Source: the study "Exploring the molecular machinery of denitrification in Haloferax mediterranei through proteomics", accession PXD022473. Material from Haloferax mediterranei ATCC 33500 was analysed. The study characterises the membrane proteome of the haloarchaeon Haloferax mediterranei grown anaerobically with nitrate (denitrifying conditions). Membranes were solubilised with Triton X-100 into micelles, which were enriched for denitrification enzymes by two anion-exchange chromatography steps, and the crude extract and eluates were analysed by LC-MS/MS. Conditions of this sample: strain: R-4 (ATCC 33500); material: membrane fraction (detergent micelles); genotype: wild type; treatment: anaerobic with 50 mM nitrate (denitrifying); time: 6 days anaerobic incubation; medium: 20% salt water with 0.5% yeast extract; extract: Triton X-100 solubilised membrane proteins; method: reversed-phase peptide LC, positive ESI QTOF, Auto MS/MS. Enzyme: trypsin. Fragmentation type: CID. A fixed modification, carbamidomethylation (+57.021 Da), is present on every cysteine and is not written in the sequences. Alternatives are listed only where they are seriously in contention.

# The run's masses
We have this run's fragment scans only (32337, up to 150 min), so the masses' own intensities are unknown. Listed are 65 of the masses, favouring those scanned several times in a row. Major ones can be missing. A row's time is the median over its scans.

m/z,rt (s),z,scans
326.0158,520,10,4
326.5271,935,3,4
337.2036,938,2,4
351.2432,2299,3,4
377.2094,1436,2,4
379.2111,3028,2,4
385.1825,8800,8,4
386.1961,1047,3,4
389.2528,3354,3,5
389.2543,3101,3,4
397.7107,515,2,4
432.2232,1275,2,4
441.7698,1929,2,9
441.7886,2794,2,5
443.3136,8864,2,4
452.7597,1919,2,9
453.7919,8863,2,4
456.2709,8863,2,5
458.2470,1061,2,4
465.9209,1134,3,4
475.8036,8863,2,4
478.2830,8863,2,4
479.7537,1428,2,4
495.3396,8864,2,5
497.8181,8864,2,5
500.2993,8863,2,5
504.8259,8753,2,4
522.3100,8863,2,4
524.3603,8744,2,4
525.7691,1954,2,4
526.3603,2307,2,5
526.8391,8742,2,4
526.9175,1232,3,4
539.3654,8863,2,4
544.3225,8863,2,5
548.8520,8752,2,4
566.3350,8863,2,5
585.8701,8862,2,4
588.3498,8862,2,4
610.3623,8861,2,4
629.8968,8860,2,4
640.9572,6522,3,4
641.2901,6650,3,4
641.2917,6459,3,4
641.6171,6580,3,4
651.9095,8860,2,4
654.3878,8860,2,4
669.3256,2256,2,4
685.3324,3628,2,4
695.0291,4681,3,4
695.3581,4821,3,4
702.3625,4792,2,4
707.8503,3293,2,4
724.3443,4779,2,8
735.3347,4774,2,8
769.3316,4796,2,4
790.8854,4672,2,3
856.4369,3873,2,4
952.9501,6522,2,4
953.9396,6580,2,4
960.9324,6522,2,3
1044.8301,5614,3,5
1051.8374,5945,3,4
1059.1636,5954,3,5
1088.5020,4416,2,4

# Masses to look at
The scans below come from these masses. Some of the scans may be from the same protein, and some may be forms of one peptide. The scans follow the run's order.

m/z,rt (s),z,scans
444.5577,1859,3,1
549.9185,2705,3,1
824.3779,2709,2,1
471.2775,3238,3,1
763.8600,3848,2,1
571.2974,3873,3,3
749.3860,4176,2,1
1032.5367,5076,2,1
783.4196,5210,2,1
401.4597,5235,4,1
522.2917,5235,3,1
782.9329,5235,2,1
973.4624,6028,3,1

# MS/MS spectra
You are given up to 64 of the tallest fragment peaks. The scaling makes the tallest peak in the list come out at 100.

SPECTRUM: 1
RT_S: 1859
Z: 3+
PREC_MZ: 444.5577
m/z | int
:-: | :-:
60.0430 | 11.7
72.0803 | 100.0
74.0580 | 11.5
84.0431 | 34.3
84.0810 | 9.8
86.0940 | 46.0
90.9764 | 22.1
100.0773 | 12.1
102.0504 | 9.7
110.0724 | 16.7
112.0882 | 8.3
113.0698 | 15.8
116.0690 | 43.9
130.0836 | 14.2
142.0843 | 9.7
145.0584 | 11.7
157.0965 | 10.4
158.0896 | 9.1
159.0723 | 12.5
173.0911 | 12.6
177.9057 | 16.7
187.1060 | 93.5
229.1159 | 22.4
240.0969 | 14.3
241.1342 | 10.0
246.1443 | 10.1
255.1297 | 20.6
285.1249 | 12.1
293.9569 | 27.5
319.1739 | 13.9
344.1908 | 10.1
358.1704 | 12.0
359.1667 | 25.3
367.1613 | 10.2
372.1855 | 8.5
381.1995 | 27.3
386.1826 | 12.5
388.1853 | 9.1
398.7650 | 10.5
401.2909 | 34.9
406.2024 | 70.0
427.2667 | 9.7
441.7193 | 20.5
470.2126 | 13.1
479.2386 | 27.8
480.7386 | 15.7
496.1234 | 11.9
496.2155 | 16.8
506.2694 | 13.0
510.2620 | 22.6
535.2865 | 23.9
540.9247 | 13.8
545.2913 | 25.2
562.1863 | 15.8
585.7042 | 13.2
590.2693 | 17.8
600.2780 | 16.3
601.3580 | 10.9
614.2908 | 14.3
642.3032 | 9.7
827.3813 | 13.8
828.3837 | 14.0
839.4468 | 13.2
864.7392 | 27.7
Peptide call: DVVEQANAVSGSR
ID confidence: good, 90%
Protein: ABC transporter substrate-binding protein (livK, I3R5L9)
Assignments:
mz,ion
319.1739,y3
406.2024,y4
381.1995,y8^2+
642.3032,b6
827.3813,b8
158.0896,y1-NH3
388.1853,y4-H2O
372.1855,y8-H2O^2+
187.1060,a2
60.0430,Imm-S
72.0803,Imm-V
84.0431,Imm-E-H2O
828.3837,b8 isotope

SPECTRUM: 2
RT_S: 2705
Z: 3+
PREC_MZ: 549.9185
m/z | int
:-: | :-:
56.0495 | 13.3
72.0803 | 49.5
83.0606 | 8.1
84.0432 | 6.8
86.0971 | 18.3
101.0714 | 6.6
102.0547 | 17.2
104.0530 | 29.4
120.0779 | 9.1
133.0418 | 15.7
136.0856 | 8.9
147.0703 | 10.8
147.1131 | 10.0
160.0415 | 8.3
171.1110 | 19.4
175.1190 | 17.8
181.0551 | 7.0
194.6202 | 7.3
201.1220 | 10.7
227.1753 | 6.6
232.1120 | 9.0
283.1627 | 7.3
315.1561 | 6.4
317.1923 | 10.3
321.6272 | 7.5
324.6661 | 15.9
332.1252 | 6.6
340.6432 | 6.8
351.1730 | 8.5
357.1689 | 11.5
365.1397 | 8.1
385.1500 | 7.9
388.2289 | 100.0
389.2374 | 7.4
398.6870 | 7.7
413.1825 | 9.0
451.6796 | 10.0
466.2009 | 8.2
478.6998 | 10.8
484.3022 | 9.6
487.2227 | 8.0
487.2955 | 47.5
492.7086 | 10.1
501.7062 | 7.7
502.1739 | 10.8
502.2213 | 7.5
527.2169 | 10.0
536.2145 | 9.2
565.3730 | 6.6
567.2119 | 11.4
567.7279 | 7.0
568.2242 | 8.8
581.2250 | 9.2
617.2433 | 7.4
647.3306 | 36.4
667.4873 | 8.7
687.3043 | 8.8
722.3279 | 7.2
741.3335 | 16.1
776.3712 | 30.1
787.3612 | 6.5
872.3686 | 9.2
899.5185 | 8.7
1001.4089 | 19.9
Peptide call: FQNHDVMECVAAAR
ID confidence: firm, 99%
Protein: ABC transporter substrate-binding protein (livK, I3R5L9)
Assignments:
mz,ion
175.1190,y1
317.1923,y3
388.2289,y4
194.6202,y4^2+
487.2955,y5
647.3306,y6
776.3712,y7
741.3335,b6
872.3686,b7
1001.4089,b8
581.2250,b9^2+
171.1110,int. VA
466.2009,int. NHDV
72.0803,Imm-V
84.0432,Imm-E-H2O
101.0714,Imm-Q
102.0547,Imm-E
104.0530,Imm-M
120.0779,Imm-F
133.0418,Imm-C(cam)

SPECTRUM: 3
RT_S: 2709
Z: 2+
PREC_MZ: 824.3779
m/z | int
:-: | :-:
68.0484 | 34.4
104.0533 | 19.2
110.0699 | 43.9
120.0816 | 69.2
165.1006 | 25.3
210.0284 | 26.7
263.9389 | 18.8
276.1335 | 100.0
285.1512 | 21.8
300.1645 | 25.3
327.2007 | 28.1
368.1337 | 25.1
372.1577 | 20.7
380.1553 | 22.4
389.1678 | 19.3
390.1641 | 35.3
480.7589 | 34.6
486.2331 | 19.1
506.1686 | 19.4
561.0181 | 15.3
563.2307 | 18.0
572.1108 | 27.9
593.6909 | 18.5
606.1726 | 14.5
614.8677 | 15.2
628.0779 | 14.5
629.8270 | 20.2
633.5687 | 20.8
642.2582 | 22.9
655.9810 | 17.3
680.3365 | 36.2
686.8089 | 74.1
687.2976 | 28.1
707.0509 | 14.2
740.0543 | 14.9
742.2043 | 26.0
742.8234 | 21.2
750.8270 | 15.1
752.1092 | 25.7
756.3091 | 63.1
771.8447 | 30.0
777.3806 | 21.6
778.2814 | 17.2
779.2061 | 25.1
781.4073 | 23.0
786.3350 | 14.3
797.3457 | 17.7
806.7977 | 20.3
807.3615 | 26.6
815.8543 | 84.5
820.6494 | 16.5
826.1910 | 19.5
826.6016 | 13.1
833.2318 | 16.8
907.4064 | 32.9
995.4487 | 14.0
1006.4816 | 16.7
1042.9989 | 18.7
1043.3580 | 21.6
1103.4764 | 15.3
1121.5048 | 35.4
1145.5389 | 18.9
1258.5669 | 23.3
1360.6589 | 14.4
Peptide call: FQNHDVMECVAAAR
ID confidence: good, 90%
Protein: ABC transporter substrate-binding protein (livK, I3R5L9)
Assignments:
mz,ion
907.4064,y8
1006.4816,y9
1121.5048,y10
1258.5669,y11
686.8089,y12^2+
750.8270,y13^2+
276.1335,b2
642.2582,b5
300.1645,y3-NH3
1103.4764,y10-H2O
815.8543,precursor-NH3^2+
104.0533,Imm-M
110.0699,Imm-H
120.0816,Imm-F

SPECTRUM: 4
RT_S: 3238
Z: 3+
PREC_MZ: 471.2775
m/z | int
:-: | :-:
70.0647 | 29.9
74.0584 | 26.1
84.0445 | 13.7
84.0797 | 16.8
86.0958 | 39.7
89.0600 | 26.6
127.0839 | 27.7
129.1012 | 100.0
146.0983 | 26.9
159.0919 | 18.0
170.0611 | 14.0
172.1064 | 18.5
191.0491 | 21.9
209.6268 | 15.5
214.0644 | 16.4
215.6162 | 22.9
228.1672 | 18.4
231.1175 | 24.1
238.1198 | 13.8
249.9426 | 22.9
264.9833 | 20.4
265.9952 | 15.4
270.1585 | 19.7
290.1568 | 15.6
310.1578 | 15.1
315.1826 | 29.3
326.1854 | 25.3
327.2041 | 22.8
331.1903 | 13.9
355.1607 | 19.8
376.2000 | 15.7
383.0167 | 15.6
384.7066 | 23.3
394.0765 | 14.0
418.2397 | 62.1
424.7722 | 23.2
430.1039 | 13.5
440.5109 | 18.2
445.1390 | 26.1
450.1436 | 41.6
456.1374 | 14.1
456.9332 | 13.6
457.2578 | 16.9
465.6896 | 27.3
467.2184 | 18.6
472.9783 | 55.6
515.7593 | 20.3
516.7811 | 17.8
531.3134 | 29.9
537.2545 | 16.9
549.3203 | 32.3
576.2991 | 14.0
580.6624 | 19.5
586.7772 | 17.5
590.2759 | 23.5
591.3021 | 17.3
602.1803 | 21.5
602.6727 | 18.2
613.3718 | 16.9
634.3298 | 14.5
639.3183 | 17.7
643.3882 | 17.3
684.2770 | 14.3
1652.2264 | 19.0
Peptide call: not identified

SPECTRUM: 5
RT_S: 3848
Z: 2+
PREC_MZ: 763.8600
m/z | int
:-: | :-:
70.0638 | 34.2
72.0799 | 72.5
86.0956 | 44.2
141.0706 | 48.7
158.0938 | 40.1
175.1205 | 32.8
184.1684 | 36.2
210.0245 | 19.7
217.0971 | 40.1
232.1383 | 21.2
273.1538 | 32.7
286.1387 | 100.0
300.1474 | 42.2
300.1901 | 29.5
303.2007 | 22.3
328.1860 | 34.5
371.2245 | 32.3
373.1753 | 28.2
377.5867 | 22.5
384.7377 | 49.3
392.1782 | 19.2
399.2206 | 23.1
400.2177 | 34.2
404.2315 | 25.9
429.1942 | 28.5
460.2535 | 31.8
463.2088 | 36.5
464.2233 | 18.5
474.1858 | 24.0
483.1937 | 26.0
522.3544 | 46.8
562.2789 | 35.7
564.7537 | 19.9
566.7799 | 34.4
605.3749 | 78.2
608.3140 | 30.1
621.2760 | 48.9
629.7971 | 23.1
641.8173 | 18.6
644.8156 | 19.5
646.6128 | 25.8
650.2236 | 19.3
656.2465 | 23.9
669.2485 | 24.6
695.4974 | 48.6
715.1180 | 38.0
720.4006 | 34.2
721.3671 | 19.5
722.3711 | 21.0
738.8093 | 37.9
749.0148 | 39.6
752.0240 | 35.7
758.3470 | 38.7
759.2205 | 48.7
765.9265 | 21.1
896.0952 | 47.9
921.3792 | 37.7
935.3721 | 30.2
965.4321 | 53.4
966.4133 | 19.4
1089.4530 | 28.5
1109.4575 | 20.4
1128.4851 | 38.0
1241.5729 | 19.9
Peptide call: VADLYEDNFGIDR
ID confidence: firm, 99%
Protein: Aldo/keto reductase (HFX_1958, I3R5Z4)
Assignments:
mz,ion
175.1205,y1
460.2535,y4
721.3671,y6
965.4321,y8
1128.4851,y9
564.7537,y9^2+
1241.5729,y10
286.1387,b3
399.2206,b4
562.2789,b5
158.0938,y1-NH3
392.1782,int. DLY
72.0799,Imm-V
86.0956,Imm-L/I

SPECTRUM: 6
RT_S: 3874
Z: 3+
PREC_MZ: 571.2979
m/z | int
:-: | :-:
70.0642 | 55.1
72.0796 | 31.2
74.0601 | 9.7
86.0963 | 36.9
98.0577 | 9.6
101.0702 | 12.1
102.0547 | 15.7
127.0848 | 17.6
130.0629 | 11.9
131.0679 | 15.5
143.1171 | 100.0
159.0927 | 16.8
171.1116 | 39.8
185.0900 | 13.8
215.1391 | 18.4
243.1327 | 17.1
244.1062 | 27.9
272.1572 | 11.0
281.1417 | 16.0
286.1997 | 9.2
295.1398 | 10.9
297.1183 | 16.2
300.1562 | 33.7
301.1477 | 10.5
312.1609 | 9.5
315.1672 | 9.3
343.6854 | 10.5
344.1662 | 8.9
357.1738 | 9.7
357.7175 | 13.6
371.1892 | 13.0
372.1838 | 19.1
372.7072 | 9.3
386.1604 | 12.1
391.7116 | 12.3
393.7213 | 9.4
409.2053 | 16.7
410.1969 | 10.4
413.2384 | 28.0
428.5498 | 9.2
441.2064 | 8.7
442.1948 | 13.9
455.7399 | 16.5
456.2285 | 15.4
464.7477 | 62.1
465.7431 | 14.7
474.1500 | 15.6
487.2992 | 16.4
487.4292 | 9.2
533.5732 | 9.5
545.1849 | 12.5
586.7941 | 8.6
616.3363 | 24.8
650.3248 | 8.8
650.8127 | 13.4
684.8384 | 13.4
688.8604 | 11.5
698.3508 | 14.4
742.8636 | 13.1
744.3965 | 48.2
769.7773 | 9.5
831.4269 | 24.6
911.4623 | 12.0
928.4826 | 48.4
Peptide call: AVELAGGWPSQEQIAR
ID confidence: firm, 99%
Protein: ABC transporter substrate-binding protein (livK, I3R5L9)
Assignments:
mz,ion
487.2992,y4
616.3363,y5
744.3965,y6
372.7072,y6^2+
831.4269,y7
928.4826,y8
464.7477,y8^2+
650.3248,y12^2+
171.1116,b2
300.1562,b3
413.2384,b4
911.4623,y8-NH3
455.7399,y8-H2O^2+
456.2285,y8-NH3^2+
698.3508,y13-NH3^2+
143.1171,a2
272.1572,a3
185.0900,int. PS
215.1391,int. EL-CO
243.1327,int. EL
244.1062,int. GW
371.1892,int. EQI
442.1948,int. PSQE
70.0642,Imm-P
72.0796,Imm-V
86.0963,Imm-L/I
101.0702,Imm-Q
102.0547,Imm-E
159.0927,Imm-W

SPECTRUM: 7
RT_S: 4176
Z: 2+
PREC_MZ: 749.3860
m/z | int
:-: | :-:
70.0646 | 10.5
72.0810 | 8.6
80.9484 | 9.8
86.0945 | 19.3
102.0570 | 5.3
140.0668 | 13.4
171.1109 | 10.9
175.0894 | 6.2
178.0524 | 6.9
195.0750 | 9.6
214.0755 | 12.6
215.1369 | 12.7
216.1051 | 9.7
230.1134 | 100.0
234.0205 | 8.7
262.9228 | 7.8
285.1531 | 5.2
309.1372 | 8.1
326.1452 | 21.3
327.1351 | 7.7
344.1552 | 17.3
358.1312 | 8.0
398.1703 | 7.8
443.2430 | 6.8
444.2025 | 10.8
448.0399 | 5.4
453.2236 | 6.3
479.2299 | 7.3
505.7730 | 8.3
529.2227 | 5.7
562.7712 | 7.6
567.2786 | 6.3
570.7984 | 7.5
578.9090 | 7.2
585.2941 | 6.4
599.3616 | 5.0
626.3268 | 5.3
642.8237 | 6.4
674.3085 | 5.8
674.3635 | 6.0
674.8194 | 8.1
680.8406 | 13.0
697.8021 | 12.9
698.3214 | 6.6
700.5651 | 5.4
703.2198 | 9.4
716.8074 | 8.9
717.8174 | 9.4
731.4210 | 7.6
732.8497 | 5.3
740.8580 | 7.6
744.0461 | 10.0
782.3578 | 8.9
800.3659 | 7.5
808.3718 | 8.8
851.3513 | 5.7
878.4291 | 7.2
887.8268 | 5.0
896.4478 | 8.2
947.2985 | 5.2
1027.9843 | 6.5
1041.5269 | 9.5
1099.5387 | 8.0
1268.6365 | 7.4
Peptide call: LGADNIDTIAGINPN
ID confidence: fair, 75%
Protein: ABC transporter substrate-binding protein (livK, I3R5L9), if the peptide is right
Assignments:
mz,ion
230.1134,y2
344.1552,y3
585.2941,y6
171.1109,b2
800.3659,b8
1041.5269,b11
1268.6365,b13
326.1452,y3-H2O
327.1351,y3-NH3
567.2786,b6-NH3
782.3578,b8-H2O
896.4478,b9-NH3
740.8580,precursor-NH3^2+
285.1531,int. GIN
358.1312,int. GADN
443.2430,int. IDTI
444.2025,int. NIDT
70.0646,Imm-P
86.0945,Imm-L/I

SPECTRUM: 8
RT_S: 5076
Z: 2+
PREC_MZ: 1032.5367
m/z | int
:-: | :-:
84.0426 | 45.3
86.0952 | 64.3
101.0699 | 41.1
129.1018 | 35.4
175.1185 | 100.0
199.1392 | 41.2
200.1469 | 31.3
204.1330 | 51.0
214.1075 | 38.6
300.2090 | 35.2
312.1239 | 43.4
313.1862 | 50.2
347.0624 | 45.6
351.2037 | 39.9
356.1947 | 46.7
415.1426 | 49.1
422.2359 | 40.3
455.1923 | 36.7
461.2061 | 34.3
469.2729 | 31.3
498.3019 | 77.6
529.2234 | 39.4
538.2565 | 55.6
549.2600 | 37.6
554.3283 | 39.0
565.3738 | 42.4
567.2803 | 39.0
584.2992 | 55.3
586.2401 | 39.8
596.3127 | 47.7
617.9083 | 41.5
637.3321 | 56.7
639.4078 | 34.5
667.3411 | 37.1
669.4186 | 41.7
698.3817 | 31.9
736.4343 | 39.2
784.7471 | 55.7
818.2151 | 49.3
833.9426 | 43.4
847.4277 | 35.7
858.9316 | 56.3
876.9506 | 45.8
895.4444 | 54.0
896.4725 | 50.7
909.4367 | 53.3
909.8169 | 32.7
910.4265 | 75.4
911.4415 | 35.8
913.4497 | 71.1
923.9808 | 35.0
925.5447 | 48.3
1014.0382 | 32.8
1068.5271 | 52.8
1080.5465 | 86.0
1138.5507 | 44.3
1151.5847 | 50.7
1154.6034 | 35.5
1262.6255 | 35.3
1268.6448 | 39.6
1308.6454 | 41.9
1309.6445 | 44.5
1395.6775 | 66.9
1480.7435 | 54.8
Peptide call: LGADNIDTIAGINPNYAFGK
ID confidence: good, 90%
Protein: ABC transporter substrate-binding protein (livK, I3R5L9)
Assignments:
mz,ion
204.1330,y2
351.2037,y3
422.2359,y4
910.4265,y8
1080.5465,y10
1151.5847,y11
1480.7435,y14
584.2992,b6
913.4497,b9
1154.6034,b12
1268.6448,b13
129.1018,y1-H2O
567.2803,b6-NH3
895.4444,b9-H2O
356.1947,int. AGIN
86.0952,Imm-L/I

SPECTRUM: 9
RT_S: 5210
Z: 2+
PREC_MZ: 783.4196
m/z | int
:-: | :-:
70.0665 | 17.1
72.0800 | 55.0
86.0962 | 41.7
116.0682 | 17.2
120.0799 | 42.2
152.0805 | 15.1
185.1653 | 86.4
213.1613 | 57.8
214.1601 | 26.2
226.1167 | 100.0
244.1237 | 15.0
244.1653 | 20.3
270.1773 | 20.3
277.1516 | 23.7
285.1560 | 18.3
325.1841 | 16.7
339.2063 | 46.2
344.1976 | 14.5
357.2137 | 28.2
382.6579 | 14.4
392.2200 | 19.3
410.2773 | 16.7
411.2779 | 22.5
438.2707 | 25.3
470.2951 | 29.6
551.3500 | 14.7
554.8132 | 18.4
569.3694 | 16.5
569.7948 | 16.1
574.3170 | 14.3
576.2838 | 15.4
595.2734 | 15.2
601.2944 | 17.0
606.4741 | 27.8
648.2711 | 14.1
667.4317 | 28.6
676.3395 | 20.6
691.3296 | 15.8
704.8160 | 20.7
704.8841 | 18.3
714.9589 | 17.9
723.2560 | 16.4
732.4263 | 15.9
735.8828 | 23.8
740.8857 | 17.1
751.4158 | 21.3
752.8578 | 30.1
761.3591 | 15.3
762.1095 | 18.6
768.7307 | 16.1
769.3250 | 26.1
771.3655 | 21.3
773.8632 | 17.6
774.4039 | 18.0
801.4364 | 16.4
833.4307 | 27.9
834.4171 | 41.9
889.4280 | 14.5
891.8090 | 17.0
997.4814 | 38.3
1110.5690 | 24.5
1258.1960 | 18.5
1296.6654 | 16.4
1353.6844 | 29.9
Peptide call: LVGSVLYSAVN[Deamidated]DLSK
ID confidence: fair, 80%
Protein: ABC transporter substrate-binding protein (livK, I3R5L9), if the peptide is right
Assignments:
mz,ion
676.3395,y6
834.4171,y8
997.4814,y9
1110.5690,y10
1296.6654,y12
1353.6844,y13
213.1613,b2
270.1773,b3
357.2137,b4
569.3694,b6
732.4263,b7
339.2063,b4-H2O
438.2707,b5-H2O
551.3500,b6-H2O
801.4364,b8-H2O
185.1653,a2
774.4039,precursor-H2O^2+
72.0800,Imm-V
86.0962,Imm-L/I

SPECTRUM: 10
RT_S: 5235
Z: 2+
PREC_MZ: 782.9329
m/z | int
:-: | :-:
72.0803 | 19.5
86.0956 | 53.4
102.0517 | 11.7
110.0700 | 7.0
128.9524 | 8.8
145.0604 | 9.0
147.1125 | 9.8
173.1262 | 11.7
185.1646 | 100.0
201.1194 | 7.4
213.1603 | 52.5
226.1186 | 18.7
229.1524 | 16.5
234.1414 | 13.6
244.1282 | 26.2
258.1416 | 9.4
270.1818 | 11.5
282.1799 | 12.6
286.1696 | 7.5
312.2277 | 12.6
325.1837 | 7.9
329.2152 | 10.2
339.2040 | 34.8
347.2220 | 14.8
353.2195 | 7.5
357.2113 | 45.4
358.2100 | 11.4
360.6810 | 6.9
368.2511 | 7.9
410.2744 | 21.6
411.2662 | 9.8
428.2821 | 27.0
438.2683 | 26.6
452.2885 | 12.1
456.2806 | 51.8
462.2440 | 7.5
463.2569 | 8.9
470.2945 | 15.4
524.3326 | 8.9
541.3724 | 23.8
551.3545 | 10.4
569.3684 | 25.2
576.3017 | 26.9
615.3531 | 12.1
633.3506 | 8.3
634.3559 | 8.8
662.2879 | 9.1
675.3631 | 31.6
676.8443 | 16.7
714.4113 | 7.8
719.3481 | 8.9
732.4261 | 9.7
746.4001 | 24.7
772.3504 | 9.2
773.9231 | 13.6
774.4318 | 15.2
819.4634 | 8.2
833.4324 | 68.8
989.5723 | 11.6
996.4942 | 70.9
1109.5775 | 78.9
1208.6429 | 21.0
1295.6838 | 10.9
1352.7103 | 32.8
Peptide call: LVGSVLYSAVNDLSK
ID confidence: firm, 99%
Protein: ABC transporter substrate-binding protein (livK, I3R5L9)
Assignments:
mz,ion
147.1125,y1
234.1414,y2
347.2220,y3
576.3017,y5
675.3631,y6
746.4001,y7
833.4324,y8
996.4942,y9
1109.5775,y10
1208.6429,y11
1295.6838,y12
1352.7103,y13
676.8443,y13^2+
213.1603,b2
270.1818,b3
357.2113,b4
456.2806,b5
569.3684,b6
732.4261,b7
819.4634,b8
989.5723,b10
329.2152,y3-H2O
339.2040,b4-H2O
438.2683,b5-H2O
551.3545,b6-H2O
714.4113,b7-H2O
185.1646,a2
428.2821,a5
541.3724,a6
773.9231,precursor-H2O^2+
774.4318,precursor-NH3^2+
145.0604,int. GS
226.1186,int. VGS-H2O
244.1282,int. VGS
258.1416,int. SAV
463.2569,int. SVLY
72.0803,Imm-V
86.0956,Imm-L/I

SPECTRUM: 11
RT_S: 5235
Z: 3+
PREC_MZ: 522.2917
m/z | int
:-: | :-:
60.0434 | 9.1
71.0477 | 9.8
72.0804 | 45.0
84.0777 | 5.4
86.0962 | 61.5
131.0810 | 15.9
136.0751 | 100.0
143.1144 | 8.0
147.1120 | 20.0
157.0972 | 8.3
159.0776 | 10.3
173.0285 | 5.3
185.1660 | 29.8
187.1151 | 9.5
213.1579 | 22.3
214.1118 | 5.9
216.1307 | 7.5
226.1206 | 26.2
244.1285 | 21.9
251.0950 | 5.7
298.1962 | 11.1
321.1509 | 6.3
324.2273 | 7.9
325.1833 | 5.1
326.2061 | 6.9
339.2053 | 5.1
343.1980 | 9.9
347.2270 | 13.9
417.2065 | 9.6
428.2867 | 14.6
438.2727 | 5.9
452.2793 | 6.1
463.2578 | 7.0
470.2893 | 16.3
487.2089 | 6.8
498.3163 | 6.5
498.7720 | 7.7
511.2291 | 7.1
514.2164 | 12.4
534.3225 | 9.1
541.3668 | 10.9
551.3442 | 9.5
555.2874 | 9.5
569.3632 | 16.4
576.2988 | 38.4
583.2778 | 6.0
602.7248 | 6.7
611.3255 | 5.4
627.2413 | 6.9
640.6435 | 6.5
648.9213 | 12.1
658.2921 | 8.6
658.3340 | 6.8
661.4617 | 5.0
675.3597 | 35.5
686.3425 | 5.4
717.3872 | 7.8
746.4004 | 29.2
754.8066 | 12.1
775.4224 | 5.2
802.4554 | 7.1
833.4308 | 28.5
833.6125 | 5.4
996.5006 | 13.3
Same neutral mass as scan 10, at another charge and at about the same time. Recurring here: scan 10's b6, y1, y3, y5, y6, y7, y8 and y9.
Peptide call: LVGSVLYSAVNDLSK
ID confidence: firm, 99%
Protein: ABC transporter substrate-binding protein (livK, I3R5L9)
Assignments:
mz,ion
147.1120,y1
347.2270,y3
576.2988,y5
675.3597,y6
746.4004,y7
833.4308,y8
996.5006,y9
555.2874,y10^2+
213.1579,b2
569.3632,b6
216.1307,y2-H2O
658.3340,y6-NH3
717.3872,y14-H2O^2+
339.2053,b4-H2O
438.2727,b5-H2O
551.3442,b6-H2O
185.1660,a2
541.3668,a6
157.0972,int. VG
244.1285,int. VGS
343.1980,int. VGSV
60.0434,Imm-S
72.0804,Imm-V
86.0962,Imm-L/I
136.0751,Imm-Y

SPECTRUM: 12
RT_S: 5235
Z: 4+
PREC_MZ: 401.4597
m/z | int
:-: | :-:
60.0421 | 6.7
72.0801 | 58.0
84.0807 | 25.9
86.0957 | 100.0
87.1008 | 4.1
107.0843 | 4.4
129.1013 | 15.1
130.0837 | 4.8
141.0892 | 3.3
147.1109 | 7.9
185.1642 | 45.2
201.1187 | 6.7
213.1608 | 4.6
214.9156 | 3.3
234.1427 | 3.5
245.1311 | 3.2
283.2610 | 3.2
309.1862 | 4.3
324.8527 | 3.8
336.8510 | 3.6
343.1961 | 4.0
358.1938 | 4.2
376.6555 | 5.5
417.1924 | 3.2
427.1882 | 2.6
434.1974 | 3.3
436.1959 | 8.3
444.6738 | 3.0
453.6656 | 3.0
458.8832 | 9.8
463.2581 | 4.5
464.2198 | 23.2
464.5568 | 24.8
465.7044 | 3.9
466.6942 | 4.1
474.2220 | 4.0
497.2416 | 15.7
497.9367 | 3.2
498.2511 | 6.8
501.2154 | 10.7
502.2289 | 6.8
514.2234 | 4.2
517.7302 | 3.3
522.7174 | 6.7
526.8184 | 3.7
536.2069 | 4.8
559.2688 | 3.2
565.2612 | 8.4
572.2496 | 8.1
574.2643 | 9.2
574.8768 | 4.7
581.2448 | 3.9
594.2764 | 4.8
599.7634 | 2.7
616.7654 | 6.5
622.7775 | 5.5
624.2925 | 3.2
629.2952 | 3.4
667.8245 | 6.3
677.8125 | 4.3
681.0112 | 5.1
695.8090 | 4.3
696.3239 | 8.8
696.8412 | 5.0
Peptide call: LVGSVLYSAVNDLSK and a potassium ion in place of a proton (+37.956 Da), position not fixed by the fragments
ID confidence: speculative, 35%
Protein: ABC transporter substrate-binding protein (livK, I3R5L9), if the peptide is right
Assignments:
mz,ion
147.1109,y1
234.1427,y2
436.1959,y8^2+
517.7302,y9^2+
574.2643,y10^2+
213.1608,b2
129.1013,y1-H2O
130.0837,y1-NH3
427.1882,y8-H2O^2+
565.2612,y10-H2O^2+
185.1642,a2
343.1961,int. VGSV
72.0801,Imm-V
84.0807,Imm-K-NH3
86.0957,Imm-L/I
87.1008,Imm-L/I isotope

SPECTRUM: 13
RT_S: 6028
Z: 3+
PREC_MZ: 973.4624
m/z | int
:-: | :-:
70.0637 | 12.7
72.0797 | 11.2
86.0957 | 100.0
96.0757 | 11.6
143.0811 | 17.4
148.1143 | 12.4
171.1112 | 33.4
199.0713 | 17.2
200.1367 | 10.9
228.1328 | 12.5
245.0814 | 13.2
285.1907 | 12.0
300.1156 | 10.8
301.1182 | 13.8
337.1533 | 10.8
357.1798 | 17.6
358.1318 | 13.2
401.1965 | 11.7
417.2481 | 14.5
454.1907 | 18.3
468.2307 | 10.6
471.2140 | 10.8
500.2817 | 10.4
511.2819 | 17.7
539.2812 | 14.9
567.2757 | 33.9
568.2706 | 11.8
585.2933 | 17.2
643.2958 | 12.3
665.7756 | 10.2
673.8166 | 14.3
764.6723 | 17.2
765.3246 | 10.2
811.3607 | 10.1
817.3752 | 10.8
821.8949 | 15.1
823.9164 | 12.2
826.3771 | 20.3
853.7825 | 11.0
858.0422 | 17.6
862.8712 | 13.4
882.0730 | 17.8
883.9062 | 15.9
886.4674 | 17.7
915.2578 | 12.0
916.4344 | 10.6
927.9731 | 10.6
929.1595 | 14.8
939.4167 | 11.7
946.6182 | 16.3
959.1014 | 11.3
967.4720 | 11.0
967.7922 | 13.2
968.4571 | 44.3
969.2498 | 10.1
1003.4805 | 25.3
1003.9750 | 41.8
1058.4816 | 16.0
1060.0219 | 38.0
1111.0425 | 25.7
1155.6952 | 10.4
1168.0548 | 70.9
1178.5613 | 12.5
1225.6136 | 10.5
Peptide call: LGADNIDTIAGINPNYAFGKDEFGMFK
ID confidence: good, 90%
Protein: ABC transporter substrate-binding protein (livK, I3R5L9)
Assignments:
mz,ion
1058.4816,y9
1003.4805,y18^2+
1060.0219,y19^2+
1168.0548,y21^2+
171.1112,b2
357.1798,b4
471.2140,b5
817.3752,y14-NH3^2+
454.1907,b5-NH3
567.2757,b6-NH3
967.4720,precursor-H2O^3+
967.7922,precursor-NH3^3+
70.0637,Imm-P
86.0957,Imm-L/I
1003.9750,y18^2+ isotope

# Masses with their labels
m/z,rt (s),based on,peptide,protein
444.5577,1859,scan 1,DVVEQANAVSGSR,livK
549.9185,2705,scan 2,FQNHDVMECVAAAR,livK
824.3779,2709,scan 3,FQNHDVMECVAAAR,livK
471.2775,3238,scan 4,unknown,-
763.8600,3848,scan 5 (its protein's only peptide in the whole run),VADLYEDNFGIDR,Aldo/keto reductase (I3R5Z4) (rests on one peptide)
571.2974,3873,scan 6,AVELAGGWPSQEQIAR,livK
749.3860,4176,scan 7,LGADNIDTIAGINPN (uncertain),"livK, if the peptide is right"
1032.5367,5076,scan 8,LGADNIDTIAGINPNYAFGK,livK
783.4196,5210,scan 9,LVGSVLYSAVN[Deamidated]DLSK (uncertain),"livK, if the peptide is right"
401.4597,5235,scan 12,LVGSVLYSAVNDLSK with a potassium ion in place of a proton (+37.956 Da) (unlocalised) (only a guess),"livK, if the peptide is right"
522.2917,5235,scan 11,LVGSVLYSAVNDLSK,livK
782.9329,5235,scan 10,LVGSVLYSAVNDLSK,livK
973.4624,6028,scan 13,LGADNIDTIAGINPNYAFGKDEFGMFK,livK

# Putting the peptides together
- Scans 1, 2, 3, 6, 8, 10, 11 and 13: 6 peptides of ABC transporter substrate-binding protein (livK, I3R5L9). These scans cover residues 154-167, 173-199, 265-292 and 343-358 of its 426 residues. Scans 7, 9 and 12 may belong here too.